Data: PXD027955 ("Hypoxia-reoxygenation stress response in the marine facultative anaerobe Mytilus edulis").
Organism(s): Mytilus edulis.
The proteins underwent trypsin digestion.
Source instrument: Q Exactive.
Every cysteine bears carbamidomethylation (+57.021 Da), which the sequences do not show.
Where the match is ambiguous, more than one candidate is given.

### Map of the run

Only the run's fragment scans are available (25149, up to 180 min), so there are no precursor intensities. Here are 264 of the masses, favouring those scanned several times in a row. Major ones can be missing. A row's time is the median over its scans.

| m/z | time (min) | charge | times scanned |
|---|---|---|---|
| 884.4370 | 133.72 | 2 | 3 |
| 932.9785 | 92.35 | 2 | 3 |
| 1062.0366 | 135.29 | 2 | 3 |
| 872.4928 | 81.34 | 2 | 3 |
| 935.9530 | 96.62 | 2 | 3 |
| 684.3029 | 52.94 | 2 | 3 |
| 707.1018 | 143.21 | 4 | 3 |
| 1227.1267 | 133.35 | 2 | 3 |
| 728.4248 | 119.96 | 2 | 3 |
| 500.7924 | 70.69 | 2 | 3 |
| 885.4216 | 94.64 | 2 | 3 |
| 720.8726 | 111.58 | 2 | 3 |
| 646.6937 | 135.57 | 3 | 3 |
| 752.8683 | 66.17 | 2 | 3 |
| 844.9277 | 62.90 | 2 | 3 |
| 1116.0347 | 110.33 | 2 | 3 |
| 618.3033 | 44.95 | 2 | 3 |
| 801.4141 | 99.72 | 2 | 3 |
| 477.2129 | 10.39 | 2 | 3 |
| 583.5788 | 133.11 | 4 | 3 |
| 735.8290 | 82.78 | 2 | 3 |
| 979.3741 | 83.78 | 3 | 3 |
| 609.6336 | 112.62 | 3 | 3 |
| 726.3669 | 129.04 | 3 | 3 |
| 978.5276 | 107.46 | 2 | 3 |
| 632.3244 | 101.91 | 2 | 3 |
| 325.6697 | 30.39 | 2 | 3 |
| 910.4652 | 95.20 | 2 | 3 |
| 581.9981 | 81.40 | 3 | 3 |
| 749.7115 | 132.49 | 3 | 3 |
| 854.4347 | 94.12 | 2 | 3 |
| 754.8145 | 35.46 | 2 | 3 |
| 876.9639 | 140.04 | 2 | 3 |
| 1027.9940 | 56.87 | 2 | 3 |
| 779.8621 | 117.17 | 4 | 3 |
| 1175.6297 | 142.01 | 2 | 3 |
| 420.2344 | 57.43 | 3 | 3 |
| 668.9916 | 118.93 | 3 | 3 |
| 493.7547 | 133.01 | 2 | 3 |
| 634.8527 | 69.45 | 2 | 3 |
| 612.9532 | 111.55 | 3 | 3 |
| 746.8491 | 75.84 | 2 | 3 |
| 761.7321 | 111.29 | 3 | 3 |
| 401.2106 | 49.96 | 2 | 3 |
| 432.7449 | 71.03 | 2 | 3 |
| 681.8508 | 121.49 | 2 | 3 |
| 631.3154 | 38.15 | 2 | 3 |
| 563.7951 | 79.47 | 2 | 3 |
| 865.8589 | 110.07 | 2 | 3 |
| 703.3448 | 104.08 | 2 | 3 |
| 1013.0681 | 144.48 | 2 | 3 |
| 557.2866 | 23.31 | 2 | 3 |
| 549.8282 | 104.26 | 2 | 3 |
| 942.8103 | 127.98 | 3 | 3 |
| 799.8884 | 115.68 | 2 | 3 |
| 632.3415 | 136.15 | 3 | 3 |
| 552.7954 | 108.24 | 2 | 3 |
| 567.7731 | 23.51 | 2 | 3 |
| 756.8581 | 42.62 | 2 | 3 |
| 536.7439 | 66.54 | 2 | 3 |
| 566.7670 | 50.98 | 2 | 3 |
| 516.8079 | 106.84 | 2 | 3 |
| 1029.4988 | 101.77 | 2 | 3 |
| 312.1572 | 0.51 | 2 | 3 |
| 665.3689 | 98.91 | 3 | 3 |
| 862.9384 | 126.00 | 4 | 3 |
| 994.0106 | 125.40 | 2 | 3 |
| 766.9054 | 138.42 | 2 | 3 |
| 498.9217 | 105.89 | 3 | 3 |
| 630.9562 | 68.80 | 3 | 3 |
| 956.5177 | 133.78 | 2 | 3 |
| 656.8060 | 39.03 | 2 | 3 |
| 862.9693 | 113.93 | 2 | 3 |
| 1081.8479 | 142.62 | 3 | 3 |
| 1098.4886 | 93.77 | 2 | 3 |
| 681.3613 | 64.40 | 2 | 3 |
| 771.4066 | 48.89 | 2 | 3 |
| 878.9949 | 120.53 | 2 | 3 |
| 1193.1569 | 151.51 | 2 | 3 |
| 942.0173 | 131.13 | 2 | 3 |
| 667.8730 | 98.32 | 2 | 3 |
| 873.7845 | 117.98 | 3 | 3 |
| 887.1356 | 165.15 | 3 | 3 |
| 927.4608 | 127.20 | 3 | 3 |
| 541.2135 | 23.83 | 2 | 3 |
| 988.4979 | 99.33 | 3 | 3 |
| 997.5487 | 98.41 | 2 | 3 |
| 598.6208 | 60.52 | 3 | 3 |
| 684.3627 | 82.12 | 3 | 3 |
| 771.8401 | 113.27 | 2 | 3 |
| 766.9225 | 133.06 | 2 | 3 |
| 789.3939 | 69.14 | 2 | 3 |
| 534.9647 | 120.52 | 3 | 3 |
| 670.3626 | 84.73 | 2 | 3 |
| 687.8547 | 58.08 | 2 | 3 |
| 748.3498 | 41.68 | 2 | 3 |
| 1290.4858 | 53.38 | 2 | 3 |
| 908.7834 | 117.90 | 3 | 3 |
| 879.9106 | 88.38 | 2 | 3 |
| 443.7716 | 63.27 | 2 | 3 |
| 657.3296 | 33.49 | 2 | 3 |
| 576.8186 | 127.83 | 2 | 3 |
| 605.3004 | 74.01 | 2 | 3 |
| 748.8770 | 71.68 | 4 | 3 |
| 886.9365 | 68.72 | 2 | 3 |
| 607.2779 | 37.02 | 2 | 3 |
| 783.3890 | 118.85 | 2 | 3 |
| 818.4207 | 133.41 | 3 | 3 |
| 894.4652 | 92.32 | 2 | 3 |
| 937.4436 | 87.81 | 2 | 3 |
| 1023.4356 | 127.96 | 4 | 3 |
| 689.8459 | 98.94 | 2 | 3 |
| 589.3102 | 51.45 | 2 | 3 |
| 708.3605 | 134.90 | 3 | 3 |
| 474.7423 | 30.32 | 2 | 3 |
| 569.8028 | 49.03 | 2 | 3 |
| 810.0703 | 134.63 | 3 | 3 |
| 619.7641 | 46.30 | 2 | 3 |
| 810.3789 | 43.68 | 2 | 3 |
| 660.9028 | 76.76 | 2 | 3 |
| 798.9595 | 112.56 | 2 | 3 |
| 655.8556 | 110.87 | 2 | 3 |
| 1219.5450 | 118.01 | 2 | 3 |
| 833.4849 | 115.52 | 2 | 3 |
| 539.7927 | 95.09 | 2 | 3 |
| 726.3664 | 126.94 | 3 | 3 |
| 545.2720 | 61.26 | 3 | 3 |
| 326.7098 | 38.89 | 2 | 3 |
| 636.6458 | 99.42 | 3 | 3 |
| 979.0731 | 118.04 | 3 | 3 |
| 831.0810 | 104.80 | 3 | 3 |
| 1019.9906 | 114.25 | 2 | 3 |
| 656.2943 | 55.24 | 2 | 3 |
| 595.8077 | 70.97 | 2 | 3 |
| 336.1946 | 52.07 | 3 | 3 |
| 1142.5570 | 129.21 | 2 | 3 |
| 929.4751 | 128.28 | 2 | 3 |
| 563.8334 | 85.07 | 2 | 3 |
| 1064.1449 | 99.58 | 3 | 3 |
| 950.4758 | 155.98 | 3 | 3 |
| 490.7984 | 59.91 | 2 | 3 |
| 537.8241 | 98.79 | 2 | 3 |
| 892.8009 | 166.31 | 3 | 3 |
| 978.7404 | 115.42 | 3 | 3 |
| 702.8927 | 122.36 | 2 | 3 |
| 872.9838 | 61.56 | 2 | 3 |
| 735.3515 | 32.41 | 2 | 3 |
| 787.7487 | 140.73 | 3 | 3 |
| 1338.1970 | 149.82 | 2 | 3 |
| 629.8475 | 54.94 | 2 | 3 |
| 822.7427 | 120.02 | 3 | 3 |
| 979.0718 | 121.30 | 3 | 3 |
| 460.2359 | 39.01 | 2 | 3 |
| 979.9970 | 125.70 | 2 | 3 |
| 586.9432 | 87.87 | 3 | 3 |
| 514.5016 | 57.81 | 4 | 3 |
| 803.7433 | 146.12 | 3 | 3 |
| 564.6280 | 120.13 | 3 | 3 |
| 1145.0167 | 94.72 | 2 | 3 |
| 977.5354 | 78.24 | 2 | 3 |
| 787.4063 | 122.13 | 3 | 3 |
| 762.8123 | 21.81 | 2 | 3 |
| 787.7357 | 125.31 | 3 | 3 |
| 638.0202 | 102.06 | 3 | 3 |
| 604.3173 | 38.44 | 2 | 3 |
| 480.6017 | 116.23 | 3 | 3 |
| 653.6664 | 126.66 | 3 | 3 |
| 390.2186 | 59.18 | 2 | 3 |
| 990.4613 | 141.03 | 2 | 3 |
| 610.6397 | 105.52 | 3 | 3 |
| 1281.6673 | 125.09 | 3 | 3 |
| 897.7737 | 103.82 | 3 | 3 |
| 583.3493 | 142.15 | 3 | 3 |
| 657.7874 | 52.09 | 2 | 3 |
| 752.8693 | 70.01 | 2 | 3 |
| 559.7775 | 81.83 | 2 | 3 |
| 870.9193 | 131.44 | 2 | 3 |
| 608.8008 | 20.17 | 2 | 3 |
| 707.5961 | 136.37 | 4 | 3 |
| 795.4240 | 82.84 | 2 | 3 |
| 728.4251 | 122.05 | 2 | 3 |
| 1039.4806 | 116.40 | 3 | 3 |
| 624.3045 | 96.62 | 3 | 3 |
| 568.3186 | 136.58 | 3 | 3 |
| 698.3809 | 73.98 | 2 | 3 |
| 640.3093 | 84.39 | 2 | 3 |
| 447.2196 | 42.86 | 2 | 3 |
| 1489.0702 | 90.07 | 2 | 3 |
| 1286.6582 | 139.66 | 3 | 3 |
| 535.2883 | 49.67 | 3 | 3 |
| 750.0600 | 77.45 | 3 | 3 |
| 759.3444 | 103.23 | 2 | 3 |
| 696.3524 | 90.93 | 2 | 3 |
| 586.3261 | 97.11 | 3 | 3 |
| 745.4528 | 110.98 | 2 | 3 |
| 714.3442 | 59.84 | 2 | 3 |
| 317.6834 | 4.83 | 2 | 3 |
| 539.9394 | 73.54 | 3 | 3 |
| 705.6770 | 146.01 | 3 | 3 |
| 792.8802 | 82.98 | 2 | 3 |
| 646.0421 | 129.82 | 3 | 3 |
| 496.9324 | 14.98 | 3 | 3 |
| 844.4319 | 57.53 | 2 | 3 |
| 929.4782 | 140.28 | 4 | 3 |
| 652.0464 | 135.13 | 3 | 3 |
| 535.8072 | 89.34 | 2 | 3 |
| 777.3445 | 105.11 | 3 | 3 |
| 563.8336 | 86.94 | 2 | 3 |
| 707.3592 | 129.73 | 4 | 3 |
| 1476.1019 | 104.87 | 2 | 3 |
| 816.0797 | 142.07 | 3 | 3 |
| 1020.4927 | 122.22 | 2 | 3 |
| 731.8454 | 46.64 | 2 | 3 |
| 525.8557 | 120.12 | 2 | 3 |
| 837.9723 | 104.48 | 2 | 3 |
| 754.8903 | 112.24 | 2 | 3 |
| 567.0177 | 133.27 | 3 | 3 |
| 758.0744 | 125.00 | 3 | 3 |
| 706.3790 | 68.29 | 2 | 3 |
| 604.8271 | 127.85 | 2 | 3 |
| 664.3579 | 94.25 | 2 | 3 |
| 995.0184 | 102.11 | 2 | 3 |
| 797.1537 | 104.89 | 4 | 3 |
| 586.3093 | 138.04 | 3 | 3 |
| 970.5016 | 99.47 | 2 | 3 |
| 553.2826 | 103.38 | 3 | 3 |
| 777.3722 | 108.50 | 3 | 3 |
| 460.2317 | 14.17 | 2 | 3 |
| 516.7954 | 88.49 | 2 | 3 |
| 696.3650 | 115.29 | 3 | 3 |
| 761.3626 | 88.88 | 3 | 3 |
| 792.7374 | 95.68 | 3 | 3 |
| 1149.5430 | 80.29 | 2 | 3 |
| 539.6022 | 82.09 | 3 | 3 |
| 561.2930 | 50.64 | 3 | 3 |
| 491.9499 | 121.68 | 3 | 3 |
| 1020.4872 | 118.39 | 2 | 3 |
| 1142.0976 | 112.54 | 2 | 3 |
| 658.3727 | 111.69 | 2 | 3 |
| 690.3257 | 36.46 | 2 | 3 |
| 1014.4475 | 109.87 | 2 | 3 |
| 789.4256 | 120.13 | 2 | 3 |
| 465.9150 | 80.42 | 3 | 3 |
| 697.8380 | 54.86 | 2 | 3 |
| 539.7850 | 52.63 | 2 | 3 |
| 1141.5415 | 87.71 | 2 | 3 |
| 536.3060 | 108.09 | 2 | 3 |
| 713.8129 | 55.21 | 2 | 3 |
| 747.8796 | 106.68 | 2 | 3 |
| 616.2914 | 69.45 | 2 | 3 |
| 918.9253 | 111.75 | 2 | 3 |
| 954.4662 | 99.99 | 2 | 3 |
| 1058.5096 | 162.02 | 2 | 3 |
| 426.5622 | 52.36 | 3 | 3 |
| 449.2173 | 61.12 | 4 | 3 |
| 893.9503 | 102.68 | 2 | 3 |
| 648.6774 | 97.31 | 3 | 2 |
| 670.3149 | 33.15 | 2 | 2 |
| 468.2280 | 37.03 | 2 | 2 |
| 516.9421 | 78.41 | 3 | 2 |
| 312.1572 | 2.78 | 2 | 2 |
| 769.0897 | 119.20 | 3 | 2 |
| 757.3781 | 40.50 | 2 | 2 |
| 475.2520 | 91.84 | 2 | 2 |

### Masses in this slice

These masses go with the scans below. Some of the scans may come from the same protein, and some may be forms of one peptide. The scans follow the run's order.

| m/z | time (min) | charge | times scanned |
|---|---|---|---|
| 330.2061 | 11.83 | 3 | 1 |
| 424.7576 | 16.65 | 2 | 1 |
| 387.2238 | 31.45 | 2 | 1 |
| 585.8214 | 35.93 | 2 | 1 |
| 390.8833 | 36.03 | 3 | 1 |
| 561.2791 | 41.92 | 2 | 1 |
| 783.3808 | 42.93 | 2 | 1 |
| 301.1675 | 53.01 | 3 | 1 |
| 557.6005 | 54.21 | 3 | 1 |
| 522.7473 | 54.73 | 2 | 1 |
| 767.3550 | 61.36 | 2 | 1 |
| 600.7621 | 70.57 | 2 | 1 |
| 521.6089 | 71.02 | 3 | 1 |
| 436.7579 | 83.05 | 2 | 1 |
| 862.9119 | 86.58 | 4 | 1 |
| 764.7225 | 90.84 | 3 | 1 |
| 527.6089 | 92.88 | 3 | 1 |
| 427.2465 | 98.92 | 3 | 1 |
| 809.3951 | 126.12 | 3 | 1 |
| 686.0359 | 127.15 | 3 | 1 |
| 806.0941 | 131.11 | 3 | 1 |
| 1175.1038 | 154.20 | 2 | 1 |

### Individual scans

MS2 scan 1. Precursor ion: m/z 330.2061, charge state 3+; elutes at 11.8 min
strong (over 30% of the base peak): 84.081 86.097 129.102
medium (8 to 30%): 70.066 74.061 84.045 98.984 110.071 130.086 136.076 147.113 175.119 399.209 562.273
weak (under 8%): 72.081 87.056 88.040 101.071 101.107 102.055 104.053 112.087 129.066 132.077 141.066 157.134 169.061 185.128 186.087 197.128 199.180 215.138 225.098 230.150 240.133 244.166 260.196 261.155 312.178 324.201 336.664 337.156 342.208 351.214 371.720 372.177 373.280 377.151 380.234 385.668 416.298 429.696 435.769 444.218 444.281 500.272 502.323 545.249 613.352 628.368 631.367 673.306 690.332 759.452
Fragment annotation: 74.061 (y_1(2+)), 84.045 (imm. E-H2O), 84.081 (imm. K-NH3), 86.097 (imm. L/I), 101.107 (imm. K), 102.055 (imm. E), 129.102 (y_1-H2O), 130.086 (y_1-NH3), 147.113 (y_1), 230.150 (b_2), 260.196 (y_2), 324.201 (p-H2O(3+)), 371.720 (y_6-NH3(2+)), 372.177 (internal EEL), 373.280 (y_3), 380.234 (y_6(2+)), 435.769 (y_7-NH3(2+)), 444.281 (y_7(2+)), 500.272 (internal KEEL), 502.323 (y_4), 613.352 (y_5-H2O), 631.367 (y_5)
Best match: TKKEELLK (50%); else TKKEEIIK (50%)
The I/L forms fit the peaks equally well.

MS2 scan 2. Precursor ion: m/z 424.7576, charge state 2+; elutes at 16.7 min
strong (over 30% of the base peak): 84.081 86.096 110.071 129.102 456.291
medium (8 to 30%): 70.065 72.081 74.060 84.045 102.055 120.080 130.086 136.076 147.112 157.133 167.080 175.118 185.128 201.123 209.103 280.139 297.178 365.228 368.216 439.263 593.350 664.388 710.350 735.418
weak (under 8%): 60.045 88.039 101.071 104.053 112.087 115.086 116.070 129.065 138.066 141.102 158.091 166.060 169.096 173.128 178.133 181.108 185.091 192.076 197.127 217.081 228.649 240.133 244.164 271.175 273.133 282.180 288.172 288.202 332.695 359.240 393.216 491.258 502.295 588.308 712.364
Fragment annotation: 70.065 (imm. P), 86.096 (imm. L/I), 110.071 (imm. H), 112.087 (imm. R-NH3), 141.102 (internal PA-CO), 157.133 (a_2), 158.091 (y_1-NH3), 169.096 (internal PA), 175.118 (y_1), 181.108 (internal AH-CO), 185.128 (b_2), 209.103 (internal AH), 228.649 (y_4(2+)), 271.175 (y_2-NH3), 280.139 (internal AAH), 282.180 (internal PAL), 288.202 (y_2), 297.178 (y_5(2+)), 332.695 (y_6(2+)), 359.240 (y_3), 368.216 (y_7(2+)), 439.263 (y_4-NH3), 456.291 (y_4), 593.350 (y_5), 664.388 (y_6), 735.418 (y_7)
Best match: IAAHPALR (99%)

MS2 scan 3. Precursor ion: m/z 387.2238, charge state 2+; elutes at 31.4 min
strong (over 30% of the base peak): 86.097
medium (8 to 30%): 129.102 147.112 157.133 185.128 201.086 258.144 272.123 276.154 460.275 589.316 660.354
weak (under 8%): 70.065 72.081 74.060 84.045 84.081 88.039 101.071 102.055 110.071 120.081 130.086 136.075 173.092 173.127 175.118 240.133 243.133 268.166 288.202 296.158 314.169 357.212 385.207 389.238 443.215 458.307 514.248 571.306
Fragment annotation: 84.045 (imm. E-H2O), 84.081 (imm. K-NH3), 86.097 (imm. L/I), 102.055 (imm. E), 129.102 (y_1-H2O), 130.086 (y_1-NH3), 147.112 (y_1), 157.133 (a_2), 173.092 (internal AE-CO), 185.128 (b_2), 201.086 (internal AE), 243.133 (internal LE), 258.144 (y_2-H2O), 272.123 (internal AEA), 276.154 (y_2), 296.158 (b_3-H2O), 314.169 (b_3), 357.212 (a_4), 385.207 (b_4), 389.238 (y_3), 443.215 (internal EALE), 460.275 (y_4), 571.306 (y_5-H2O), 589.316 (y_5), 660.354 (y_6)
Best match: LAEALEK (95%)

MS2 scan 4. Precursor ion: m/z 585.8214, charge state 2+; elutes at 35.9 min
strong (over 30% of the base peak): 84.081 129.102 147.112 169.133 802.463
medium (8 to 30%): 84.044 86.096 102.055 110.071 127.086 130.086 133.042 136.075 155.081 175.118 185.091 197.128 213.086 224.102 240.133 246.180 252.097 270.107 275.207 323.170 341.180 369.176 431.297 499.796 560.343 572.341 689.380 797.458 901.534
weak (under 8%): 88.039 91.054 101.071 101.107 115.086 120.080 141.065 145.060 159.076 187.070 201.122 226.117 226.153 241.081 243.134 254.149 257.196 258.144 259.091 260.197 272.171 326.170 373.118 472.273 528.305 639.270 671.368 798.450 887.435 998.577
Fragment annotation: 84.044 (imm. E-H2O), 84.081 (imm. K-NH3), 86.096 (imm. L/I), 88.039 (a_1), 101.107 (imm. K), 102.055 (imm. E), 129.102 (y_1-H2O), 130.086 (y_1-NH3), 145.060 (a_2), 147.112 (y_1), 252.097 (b_3-H2O), 254.149 (internal GPV), 257.196 (y_2-H2O), 270.107 (b_3), 275.207 (y_2), 341.180 (a_4), 369.176 (b_4), 431.297 (y_4), 499.796 (y_9(2+)), 528.305 (y_10(2+)), 560.343 (y_5), 671.368 (y_6-H2O), 689.380 (y_6), 802.463 (y_7), 901.534 (y_8), 998.577 (y_9)
Best match: DGPVLEEGVKK (99%)

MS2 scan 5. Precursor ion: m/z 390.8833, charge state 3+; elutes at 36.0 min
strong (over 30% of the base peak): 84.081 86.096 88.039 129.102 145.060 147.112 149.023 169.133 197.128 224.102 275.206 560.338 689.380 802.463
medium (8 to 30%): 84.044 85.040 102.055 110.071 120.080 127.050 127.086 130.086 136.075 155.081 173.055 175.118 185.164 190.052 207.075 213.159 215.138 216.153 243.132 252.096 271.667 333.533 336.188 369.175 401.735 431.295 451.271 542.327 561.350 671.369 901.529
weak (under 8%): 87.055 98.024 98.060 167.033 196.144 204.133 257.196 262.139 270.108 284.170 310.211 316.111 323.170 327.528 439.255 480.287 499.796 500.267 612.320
The same neutral mass as scan 4, at another charge and at about the same time. Shared peaks include that scan's y_1, y_2, y_4, y_5, y_6, y_7, y_8 and y_9(2+).
Fragment annotation: 84.044 (imm. E-H2O), 84.081 (imm. K-NH3), 86.096 (imm. L/I), 88.039 (a_1), 102.055 (imm. E), 127.086 (internal GP-CO), 129.102 (y_1-H2O), 130.086 (y_1-NH3), 145.060 (a_2), 147.112 (y_1), 155.081 (internal GP), 169.133 (internal PV-CO), 173.055 (b_2), 185.164 (internal VL-CO), 197.128 (internal PV), 213.159 (internal VL), 215.138 (internal LE-CO), 216.153 (y_4(2+)), 243.132 (internal LE), 252.096 (b_3-H2O), 257.196 (y_2-H2O), 270.108 (b_3), 271.667 (y_5-H2O(2+)), 275.206 (y_2), 310.211 (internal PVL), 316.111 (internal EEG), 333.533 (y_9(3+)), 336.188 (y_6-H2O(2+)), 369.175 (b_4), 401.735 (y_7(2+)), 431.295 (y_4), 439.255 (internal PVLE), 451.271 (y_8(2+)), 499.796 (y_9(2+)), 542.327 (y_5-H2O), 560.338 (y_5), 671.369 (y_6-H2O), 689.380 (y_6), 802.463 (y_7), 901.529 (y_8)
Best match: DGPVLEEGVKK (99%)

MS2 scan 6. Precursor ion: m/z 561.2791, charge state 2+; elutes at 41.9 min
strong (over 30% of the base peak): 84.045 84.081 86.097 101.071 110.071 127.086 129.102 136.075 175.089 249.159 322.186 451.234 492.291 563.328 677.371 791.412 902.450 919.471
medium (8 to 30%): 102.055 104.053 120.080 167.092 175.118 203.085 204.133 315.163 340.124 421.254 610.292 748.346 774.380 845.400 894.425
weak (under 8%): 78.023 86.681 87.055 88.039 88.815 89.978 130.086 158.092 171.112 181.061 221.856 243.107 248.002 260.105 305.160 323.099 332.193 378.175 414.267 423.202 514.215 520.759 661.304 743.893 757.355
Fragment annotation: 84.045 (imm. Q-NH3), 87.055 (imm. N), 101.071 (imm. Q), 104.053 (imm. M), 120.080 (imm. F), 158.092 (y_1-NH3), 171.112 (internal AV), 175.089 (a_2), 175.118 (y_1), 203.085 (b_2), 243.107 (internal QN), 260.105 (internal MQ), 305.160 (y_2-NH3), 322.186 (y_2), 421.254 (y_3), 492.291 (y_4), 563.328 (y_5), 677.371 (y_6), 774.380 (y_7-NH3), 791.412 (y_7), 902.450 (y_8-NH3), 919.471 (y_8)
Best match: AMQNNAAVFR (99%)

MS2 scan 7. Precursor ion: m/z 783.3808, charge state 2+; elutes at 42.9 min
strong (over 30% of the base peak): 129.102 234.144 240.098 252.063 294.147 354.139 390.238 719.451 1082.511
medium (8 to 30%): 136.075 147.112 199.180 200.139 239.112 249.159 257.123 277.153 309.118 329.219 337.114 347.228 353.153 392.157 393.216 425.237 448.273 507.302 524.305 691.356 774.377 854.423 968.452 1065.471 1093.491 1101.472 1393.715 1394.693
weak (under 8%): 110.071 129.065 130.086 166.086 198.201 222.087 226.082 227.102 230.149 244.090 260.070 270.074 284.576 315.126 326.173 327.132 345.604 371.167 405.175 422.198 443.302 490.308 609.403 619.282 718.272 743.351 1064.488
Fragment annotation: 129.102 (y_1-H2O), 130.086 (y_1-NH3), 136.075 (imm. Y), 147.112 (y_1), 226.082 (internal NE-H2O), 234.144 (y_2), 239.112 (b_2-H2O), 240.098 (b_2-NH3), 244.090 (internal NE), 257.123 (b_2), 329.219 (y_3-H2O), 347.228 (y_3), 353.153 (b_3-H2O), 354.139 (b_3-NH3), 371.167 (b_3), 392.157 (internal NNY), 448.273 (y_4), 691.356 (y_6), 774.377 (p-H2O(2+)), 854.423 (y_7), 968.452 (y_8), 1064.488 (y_9-H2O), 1065.471 (y_9-NH3), 1082.511 (y_9), 1101.472 (b_9-NH3)
Best match: QQNINNYNETISK (99%)

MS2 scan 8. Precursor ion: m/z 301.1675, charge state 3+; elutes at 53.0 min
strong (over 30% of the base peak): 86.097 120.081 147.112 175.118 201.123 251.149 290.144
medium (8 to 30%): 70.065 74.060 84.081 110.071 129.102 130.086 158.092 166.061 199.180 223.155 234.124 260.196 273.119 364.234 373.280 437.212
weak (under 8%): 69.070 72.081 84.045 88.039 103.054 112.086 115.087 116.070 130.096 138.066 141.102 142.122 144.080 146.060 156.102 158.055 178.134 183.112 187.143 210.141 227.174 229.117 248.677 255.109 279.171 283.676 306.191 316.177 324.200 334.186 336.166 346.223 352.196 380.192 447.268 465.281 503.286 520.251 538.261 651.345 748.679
Fragment annotation: 74.060 (imm. T), 86.097 (imm. L/I), 88.039 (imm. D), 110.071 (imm. H), 112.086 (imm. R-NH3), 120.081 (imm. F), 158.092 (y_1-NH3), 175.118 (y_1), 223.155 (a_2), 251.149 (b_2), 273.119 (y_2-NH3), 290.144 (y_2), 334.186 (internal HLT-H2O), 346.223 (b_3-H2O), 352.196 (internal HLT), 364.234 (b_3), 437.212 (y_3), 447.268 (b_4-H2O), 465.281 (b_4), 520.251 (y_4-H2O), 538.261 (y_4), 651.345 (y_5)
Best match: IHLTFDR (99%)

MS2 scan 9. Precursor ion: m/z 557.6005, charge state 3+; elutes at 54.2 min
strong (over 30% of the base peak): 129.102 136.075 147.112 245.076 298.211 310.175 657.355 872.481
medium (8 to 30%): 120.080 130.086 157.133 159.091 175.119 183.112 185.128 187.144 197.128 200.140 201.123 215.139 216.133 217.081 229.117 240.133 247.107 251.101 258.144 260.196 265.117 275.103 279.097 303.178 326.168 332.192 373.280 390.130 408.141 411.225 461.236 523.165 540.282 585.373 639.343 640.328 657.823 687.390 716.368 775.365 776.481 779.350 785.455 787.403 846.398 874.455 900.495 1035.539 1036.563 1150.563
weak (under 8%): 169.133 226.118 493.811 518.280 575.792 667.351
Fragment annotation: 129.102 (y_1-H2O), 130.086 (y_1-NH3), 136.075 (imm. Y), 147.112 (y_1), 201.123 (a_2), 229.117 (b_2), 258.144 (y_2-NH3), 326.168 (internal PVE), 332.192 (y_3), 390.130 (internal DEY-H2O), 408.141 (internal DEY), 461.236 (y_4), 518.280 (y_9(2+)), 523.165 (internal DEYD), 575.792 (y_10(2+)), 639.343 (y_6-H2O), 640.328 (y_6-NH3), 657.355 (y_6), 779.350 (y_13(2+)), 785.455 (y_7), 872.481 (y_8), 1035.539 (y_9), 1150.563 (y_10)
Best match: IDEYDYSKPVEGQK (99%)

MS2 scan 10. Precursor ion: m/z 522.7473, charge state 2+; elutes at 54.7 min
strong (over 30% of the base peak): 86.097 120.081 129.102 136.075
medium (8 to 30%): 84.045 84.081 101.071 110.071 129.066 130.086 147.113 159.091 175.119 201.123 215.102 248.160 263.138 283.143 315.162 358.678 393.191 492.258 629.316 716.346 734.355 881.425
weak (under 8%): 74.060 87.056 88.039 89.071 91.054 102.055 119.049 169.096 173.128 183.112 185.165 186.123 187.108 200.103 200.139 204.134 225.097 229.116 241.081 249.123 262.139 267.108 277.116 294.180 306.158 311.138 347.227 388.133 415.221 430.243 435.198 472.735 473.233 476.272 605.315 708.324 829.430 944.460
Fragment annotation: 74.060 (imm. T), 84.045 (imm. E-H2O), 84.081 (imm. K-NH3), 102.055 (imm. E), 120.081 (imm. F), 129.102 (y_1-H2O), 130.086 (y_1-NH3), 136.075 (imm. Y), 147.113 (y_1), 248.160 (y_2), 283.143 (a_2), 311.138 (b_2), 347.227 (y_3), 358.678 (y_6-H2O(2+)), 388.133 (internal EEE), 476.272 (y_4), 605.315 (y_5), 716.346 (y_6-H2O), 734.355 (y_6), 881.425 (y_7)
Best match: YFEEEVTK (99%)

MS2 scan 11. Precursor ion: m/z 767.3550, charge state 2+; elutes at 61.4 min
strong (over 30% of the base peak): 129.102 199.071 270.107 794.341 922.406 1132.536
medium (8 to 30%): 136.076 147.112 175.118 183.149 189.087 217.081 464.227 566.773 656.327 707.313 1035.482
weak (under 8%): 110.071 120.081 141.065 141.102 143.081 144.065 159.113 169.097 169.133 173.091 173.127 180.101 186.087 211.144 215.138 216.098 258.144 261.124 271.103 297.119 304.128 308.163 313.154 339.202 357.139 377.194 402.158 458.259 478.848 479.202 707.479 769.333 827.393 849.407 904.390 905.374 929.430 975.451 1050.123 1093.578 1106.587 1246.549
Fragment annotation: 173.091 (internal TA), 175.118 (y_1), 183.149 (internal PL-CO), 186.087 (internal AN), 189.087 (a_2), 199.071 (b_2-H2O), 211.144 (internal PL), 216.098 (internal QS), 217.081 (b_2), 270.107 (b_3-H2O), 339.202 (internal PLQ), 377.194 (y_3), 402.158 (b_4), 464.227 (y_4), 566.773 (y_10(2+)), 707.313 (y_6), 794.341 (y_7), 827.393 (b_8), 904.390 (y_8-H2O), 905.374 (y_8-NH3), 922.406 (y_8), 1035.482 (y_9), 1132.536 (y_10)
Best match: DTANPLQSNESMAR (99%)

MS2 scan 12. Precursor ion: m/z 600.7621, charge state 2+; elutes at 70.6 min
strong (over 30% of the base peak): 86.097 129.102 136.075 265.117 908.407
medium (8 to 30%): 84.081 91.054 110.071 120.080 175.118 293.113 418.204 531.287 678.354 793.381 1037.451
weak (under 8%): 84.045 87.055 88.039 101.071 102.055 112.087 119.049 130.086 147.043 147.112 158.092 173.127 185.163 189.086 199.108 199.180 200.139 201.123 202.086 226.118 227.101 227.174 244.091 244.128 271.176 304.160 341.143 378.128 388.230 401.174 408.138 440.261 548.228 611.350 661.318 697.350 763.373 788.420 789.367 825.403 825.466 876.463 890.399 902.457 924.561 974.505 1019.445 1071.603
Fragment annotation: 84.045 (imm. E-H2O), 86.097 (imm. L/I), 87.055 (imm. N), 88.039 (imm. D), 102.055 (imm. E), 112.087 (imm. R-NH3), 120.080 (imm. F), 136.075 (imm. Y), 158.092 (y_1-NH3), 175.118 (y_1), 244.091 (internal NE), 265.117 (a_2), 293.113 (b_2), 304.160 (y_2), 378.128 (internal DDF), 401.174 (y_3-NH3), 408.138 (b_3), 418.204 (y_3), 531.287 (y_4), 678.354 (y_5), 793.381 (y_6), 890.399 (y_7-H2O), 908.407 (y_7), 1019.445 (y_8-H2O), 1037.451 (y_8)
Best match: YEDDFINER (99%)

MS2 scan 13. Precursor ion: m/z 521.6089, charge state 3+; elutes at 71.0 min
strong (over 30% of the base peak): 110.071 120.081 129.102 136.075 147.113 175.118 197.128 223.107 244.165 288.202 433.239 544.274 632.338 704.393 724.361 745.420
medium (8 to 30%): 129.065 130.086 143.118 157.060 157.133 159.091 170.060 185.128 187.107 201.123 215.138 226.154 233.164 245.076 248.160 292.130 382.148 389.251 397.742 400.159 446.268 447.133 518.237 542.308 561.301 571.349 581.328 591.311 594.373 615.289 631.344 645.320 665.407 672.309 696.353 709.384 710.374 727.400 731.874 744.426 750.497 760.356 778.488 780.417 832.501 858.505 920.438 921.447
Fragment annotation: 143.118 (a_2), 175.118 (y_1), 288.202 (y_2), 389.251 (y_3), 591.311 (y_5), 696.353 (y_12(2+)), 704.393 (y_6), 731.874 (y_13(2+)), 832.501 (y_7)
Best match: VASDEDLKLSDTLR selected as M+1 (99%)

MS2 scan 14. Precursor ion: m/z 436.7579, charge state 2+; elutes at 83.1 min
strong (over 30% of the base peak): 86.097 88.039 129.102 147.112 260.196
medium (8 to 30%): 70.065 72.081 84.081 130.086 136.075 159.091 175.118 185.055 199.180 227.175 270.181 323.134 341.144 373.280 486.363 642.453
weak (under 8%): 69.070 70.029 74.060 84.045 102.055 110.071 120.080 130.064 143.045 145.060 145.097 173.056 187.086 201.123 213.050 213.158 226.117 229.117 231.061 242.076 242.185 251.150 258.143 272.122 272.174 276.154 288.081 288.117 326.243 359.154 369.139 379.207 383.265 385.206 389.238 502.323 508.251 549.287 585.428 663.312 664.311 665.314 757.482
Fragment annotation: 70.065 (imm. P), 84.081 (imm. K-NH3), 86.097 (imm. L/I), 88.039 (imm. D), 129.102 (y_1-H2O), 130.086 (y_1-NH3), 147.112 (y_1), 201.123 (b_2), 242.185 (y_2-H2O), 260.196 (y_2), 270.181 (a_3), 373.280 (y_3), 385.206 (b_4)
Best match: SIPSDLIK (30%); else SIPSDILK (30%); else anything else (40%)
The I/L forms fit the peaks equally well.

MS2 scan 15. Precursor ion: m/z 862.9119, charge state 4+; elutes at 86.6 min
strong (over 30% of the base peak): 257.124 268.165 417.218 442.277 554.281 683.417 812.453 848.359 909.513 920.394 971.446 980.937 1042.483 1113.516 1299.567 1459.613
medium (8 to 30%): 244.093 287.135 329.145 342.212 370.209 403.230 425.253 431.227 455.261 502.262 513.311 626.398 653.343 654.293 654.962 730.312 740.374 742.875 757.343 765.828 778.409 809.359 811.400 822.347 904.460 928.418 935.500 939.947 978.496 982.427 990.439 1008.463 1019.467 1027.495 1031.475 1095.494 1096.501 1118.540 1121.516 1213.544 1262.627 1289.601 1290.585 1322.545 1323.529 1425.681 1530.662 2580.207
Fragment annotation: 244.093 (internal DQ), 257.124 (b_3), 268.165 (internal PGL), 329.145 (internal GEAA), 342.212 (a_4), 370.209 (b_4), 417.218 (y_4), 431.227 (internal PGLY), 502.262 (internal PGLYA), 554.281 (y_5), 653.343 (y_6), 654.293 (y_19(3+)), 730.312 (y_14(2+)), 740.374 (y_7), 765.828 (y_15(2+)), 971.446 (y_9), 980.937 (y_19(2+)), 1042.483 (y_10), 1095.494 (y_11-H2O), 1096.501 (y_11-NH3), 1113.516 (y_11), 1289.601 (b_12), 1299.567 (y_13), 1459.613 (y_14), 1530.662 (y_15)
Best match: GQAIVYNDGKDQVVPGLYACGEAACASVHGANR selected as M+1 (85%); else anything else (15%)

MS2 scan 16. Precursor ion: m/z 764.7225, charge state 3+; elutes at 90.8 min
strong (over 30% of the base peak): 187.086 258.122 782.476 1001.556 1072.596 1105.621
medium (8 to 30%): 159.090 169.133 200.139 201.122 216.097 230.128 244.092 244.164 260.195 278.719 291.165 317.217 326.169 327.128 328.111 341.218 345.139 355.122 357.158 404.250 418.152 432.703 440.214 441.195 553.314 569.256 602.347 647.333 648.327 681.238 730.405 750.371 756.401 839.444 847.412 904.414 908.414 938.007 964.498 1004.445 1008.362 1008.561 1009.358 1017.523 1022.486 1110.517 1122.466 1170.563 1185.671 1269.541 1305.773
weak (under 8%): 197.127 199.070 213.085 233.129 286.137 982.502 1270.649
Fragment annotation: none
Best match: none found

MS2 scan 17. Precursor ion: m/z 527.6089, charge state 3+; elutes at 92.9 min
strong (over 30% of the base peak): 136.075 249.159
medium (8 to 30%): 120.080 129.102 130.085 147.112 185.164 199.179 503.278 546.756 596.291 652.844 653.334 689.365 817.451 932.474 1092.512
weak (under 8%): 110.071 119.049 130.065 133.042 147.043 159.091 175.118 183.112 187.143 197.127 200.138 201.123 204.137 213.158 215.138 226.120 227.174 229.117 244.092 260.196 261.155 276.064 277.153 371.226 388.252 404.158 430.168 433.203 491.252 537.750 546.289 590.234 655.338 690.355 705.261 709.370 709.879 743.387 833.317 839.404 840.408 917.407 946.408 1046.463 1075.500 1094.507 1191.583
Fragment annotation: 129.102 (y_1-H2O), 130.085 (y_1-NH3), 133.042 (imm. C(cam)), 136.075 (imm. Y), 147.112 (y_1), 159.091 (imm. W), 185.164 (internal LV-CO), 199.179 (internal LL-CO), 213.158 (internal LV), 227.174 (internal LL), 244.092 (internal DQ), 249.159 (a_2), 260.196 (y_2), 276.064 (internal CD), 277.153 (b_2), 371.226 (y_3-NH3), 388.252 (y_3), 404.158 (internal CDK), 430.168 (internal WDQ), 503.278 (y_4), 537.750 (y_8-H2O(2+)), 546.756 (y_8(2+)), 590.234 (internal CDKW), 596.291 (y_9(2+)), 652.844 (y_10(2+)), 689.365 (y_5), 709.370 (y_11(2+)), 817.451 (y_6), 932.474 (y_7), 1075.500 (y_8-NH3), 1092.512 (y_8), 1191.583 (y_9)
Best match: YLLVCDKWDQLK (99%)

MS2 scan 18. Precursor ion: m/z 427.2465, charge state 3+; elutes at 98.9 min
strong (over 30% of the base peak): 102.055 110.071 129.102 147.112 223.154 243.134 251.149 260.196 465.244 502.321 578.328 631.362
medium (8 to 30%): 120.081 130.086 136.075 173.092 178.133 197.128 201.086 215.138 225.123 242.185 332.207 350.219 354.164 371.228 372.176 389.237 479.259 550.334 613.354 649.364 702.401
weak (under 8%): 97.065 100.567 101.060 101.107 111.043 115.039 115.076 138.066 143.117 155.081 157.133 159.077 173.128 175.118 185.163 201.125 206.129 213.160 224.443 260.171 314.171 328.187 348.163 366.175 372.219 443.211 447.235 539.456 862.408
Fragment annotation: 101.107 (imm. K), 102.055 (imm. E), 110.071 (imm. H), 129.102 (y_1-H2O), 130.086 (y_1-NH3), 147.112 (y_1), 173.092 (internal AE-CO), 185.163 (internal LV-CO), 201.086 (internal AE), 213.160 (internal LV), 215.138 (internal EL-CO), 223.154 (a_2), 225.123 (internal EL-H2O), 242.185 (y_2-H2O), 243.134 (internal EL), 251.149 (b_2), 260.196 (y_2), 314.171 (internal LAE), 328.187 (internal LVD), 332.207 (b_3-H2O), 350.219 (b_3), 354.164 (internal ELE-H2O), 371.228 (y_3-H2O), 372.176 (internal ELE), 389.237 (y_3), 443.211 (internal AELE), 447.235 (b_4-H2O), 465.244 (b_4), 502.321 (y_4), 550.334 (a_5), 578.328 (b_5), 613.354 (y_5-H2O), 631.362 (y_5), 649.364 (b_6), 702.401 (y_6)
Best match: HLVDLAELELK (99%)

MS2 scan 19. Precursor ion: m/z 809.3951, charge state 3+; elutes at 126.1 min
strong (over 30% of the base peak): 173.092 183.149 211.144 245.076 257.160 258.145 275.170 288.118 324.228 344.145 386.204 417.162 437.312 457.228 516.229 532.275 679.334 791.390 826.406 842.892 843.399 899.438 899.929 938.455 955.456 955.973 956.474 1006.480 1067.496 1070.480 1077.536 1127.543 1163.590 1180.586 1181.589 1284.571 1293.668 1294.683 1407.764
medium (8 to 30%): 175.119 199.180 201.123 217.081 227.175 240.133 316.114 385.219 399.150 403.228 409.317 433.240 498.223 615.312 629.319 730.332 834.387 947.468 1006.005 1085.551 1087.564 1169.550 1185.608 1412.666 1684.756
Fragment annotation: 173.092 (b_2), 199.180 (internal LL-CO), 201.123 (internal LS), 217.081 (internal DE-CO), 227.175 (internal LL), 245.076 (internal DE), 257.160 (y_2-H2O), 258.145 (y_2-NH3), 275.170 (y_2), 288.118 (b_3), 316.114 (internal ADE), 344.145 (internal DEV), 385.219 (y_3-H2O), 386.204 (y_3-NH3), 399.150 (b_4-H2O), 403.228 (y_3), 417.162 (b_4), 457.228 (internal DEVL), 498.223 (b_5-H2O), 516.229 (b_5), 532.275 (y_4), 629.319 (b_6), 679.334 (y_5), 826.406 (y_6), 834.387 (y_14-NH3(2+)), 842.892 (y_14(2+)), 843.399 (y_14(2+) M+1), 899.438 (y_15(2+)), 947.468 (y_16-NH3(2+)), 955.456 (y_7), 955.973 (y_16(2+)), 956.474 (y_16(2+) M+1), 1067.496 (b_19-H2O(2+)), 1070.480 (y_8), 1127.543 (y_19(2+)), 1169.550 (y_9), 1284.571 (y_10), 1412.666 (y_11), 1684.756 (y_14)
Best match: TADEVLLSGQKDVDEFFEQQK (99%)
Likely co-fragmented peptide: LPLIIEFTQESAQK (2+, m/z 808.95): 211.144 (b_2), 324.228 (b_3), 433.240 (y_4), 437.312 (b_4), 791.390 (y_7), 938.455 (y_8), 1180.586 (y_10), 1293.668 (y_11)

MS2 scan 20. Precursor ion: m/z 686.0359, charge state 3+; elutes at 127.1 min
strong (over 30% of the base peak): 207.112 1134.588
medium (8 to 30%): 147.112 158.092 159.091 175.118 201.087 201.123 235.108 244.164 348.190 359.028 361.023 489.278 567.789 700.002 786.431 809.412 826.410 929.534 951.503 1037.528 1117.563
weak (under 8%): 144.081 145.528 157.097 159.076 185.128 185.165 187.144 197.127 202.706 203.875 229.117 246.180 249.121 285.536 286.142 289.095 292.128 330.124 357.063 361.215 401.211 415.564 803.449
Fragment annotation: 158.092 (y_1-NH3), 175.118 (y_1), 185.128 (internal IA), 207.112 (a_2), 235.108 (b_2), 292.128 (internal YQ), 348.190 (b_3), 361.215 (y_3), 401.211 (b_4-H2O), 489.278 (y_4), 567.789 (y_10(2+)), 803.449 (y_7), 809.412 (b_7), 1037.528 (y_9), 1117.563 (y_10-NH3), 1134.588 (y_10)
Best match: SFIAYQVIPSFSNIQVSR (99%)

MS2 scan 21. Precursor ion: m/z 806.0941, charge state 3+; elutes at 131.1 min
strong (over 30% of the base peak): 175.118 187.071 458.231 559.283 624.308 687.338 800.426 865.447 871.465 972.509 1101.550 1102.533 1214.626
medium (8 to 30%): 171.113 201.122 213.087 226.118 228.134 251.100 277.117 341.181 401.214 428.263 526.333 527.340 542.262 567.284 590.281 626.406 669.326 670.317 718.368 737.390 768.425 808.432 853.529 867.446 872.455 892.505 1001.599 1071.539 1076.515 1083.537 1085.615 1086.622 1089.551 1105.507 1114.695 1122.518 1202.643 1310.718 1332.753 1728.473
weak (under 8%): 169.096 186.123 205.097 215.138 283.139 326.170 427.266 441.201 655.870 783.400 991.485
Fragment annotation: 175.118 (y_1), 186.123 (a_2), 201.122 (internal SI), 215.138 (internal TL), 401.214 (y_3), 458.231 (y_4), 542.262 (y_5-NH3), 559.283 (y_5), 590.281 (internal PTLDY), 669.326 (y_6-H2O), 670.317 (y_6-NH3), 687.338 (y_6), 768.425 (b_7), 783.400 (y_7-NH3), 800.426 (y_7), 871.465 (y_8), 972.509 (y_9), 1071.539 (b_10-H2O), 1083.537 (y_10-H2O), 1089.551 (b_10), 1101.550 (y_10), 1202.643 (b_11), 1214.626 (y_11)
Best match: VNKPTLDYASILETALQTGPER (99%)

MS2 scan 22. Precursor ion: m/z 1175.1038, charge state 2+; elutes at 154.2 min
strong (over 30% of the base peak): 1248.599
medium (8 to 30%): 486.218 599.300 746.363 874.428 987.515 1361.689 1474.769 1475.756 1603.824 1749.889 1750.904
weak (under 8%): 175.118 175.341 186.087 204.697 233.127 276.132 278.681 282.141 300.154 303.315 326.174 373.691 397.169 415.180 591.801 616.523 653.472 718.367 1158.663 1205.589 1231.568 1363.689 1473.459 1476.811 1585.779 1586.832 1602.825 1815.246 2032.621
Fragment annotation: none
Best match: no reliable match

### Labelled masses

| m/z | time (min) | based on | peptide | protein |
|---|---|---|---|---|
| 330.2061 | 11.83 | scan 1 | TKKEELLK (I or L uncertain) | SNX5_6_32 (A0A8S3TJB8) |
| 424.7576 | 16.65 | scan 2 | IAAHPALR | SNX5_6_32 (A0A8S3TJB8) |
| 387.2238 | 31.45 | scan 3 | LAEALEK | SNX5_6_32 (A0A8S3TJB8) |
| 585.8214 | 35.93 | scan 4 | DGPVLEEGVKK | Succinate dehydrogenase [ubiquinone] flavoprotein subunit, mitochondrial (A0A8S3TEG9) |
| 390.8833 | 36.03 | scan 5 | DGPVLEEGVKK | Succinate dehydrogenase [ubiquinone] flavoprotein subunit, mitochondrial (A0A8S3TEG9) |
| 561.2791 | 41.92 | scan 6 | AMQNNAAVFR | Succinate dehydrogenase [ubiquinone] flavoprotein subunit, mitochondrial (A0A8S3TEG9) |
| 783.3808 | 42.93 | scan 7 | QQNINNYNETISK | SH3 domain-containing protein (A0A8S3T9U4) |
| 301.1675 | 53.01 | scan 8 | IHLTFDR | SH3 domain-containing protein (A0A8S3T9U4) |
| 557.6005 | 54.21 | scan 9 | IDEYDYSKPVEGQK | Succinate dehydrogenase [ubiquinone] flavoprotein subunit, mitochondrial (A0A8S3TEG9) |
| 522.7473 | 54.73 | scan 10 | YFEEEVTK | RHBDL1_2_3 (A0A8S3U9E9) |
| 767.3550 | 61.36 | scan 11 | DTANPLQSNESMAR | SH3 domain-containing protein (A0A8S3T9U4) |
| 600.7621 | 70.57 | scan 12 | YEDDFINER | Sorting nexin (A0A8S3UJS3) |
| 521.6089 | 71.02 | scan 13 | VASDEDLKLSDTLR selected as M+1 | SNX5_6_32 (A0A8S3TJB8) |
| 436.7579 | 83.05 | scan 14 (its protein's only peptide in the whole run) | SIPSDLIK (only a guess) | Tesmin/TSO1-like CXC domain-containing protein (A0A8S3SJS1), if the peptide is right (rests on one peptide) |
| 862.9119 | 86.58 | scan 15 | GQAIVYNDGKDQVVPGLYACGEAACASVHGANR selected as M+1 | Succinate dehydrogenase [ubiquinone] flavoprotein subunit, mitochondrial (A0A8S3TEG9) |
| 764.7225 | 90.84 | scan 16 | not assigned | - |
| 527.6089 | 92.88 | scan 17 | YLLVCDKWDQLK | SH3 domain-containing protein (A0A8S3T9U4) |
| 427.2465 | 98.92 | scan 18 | HLVDLAELELK | SNX5_6_32 (A0A8S3TJB8) |
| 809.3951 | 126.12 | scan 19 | TADEVLLSGQKDVDEFFEQQK | SNX5_6_32 (A0A8S3TJB8) |
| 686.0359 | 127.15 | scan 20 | SFIAYQVIPSFSNIQVSR | Sorting nexin (A0A8S3UJS3) |
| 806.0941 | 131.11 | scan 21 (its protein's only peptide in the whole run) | VNKPTLDYASILETALQTGPER | SLC36A (A0A8S3RMH0) (rests on one peptide) |
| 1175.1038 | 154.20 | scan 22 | not assigned | - |

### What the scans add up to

- Scans 1, 2, 3, 13, 18 and 19: 6 peptides of SNX5_6_32 (MEDL_42952, A0A8S3TJB8). These scans cover residues 151-158, 419-426, 462-482, 538-544, 552-565 and 644-654 of its 674 residues.
- Scans 4, 5, 6, 9 and 15: 4 peptides of Succinate dehydrogenase [ubiquinone] flavoprotein subunit, mitochondrial (MEDL_41764, A0A8S3TEG9). These scans cover residues 422-454, 521-541 and 604-617 of its 681 residues.
- Scans 7, 8, 11 and 17: 4 peptides of SH3 domain-containing protein (MEDL_40552, A0A8S3T9U4). These scans cover residues 79-91, 160-173, 227-233 and 492-503 of its 882 residues.
- Scans 12 and 20: 2 peptides of Sorting nexin (MEDL_56230, A0A8S3UJS3). These scans cover residues 253-270 and 303-311 of its 579 residues.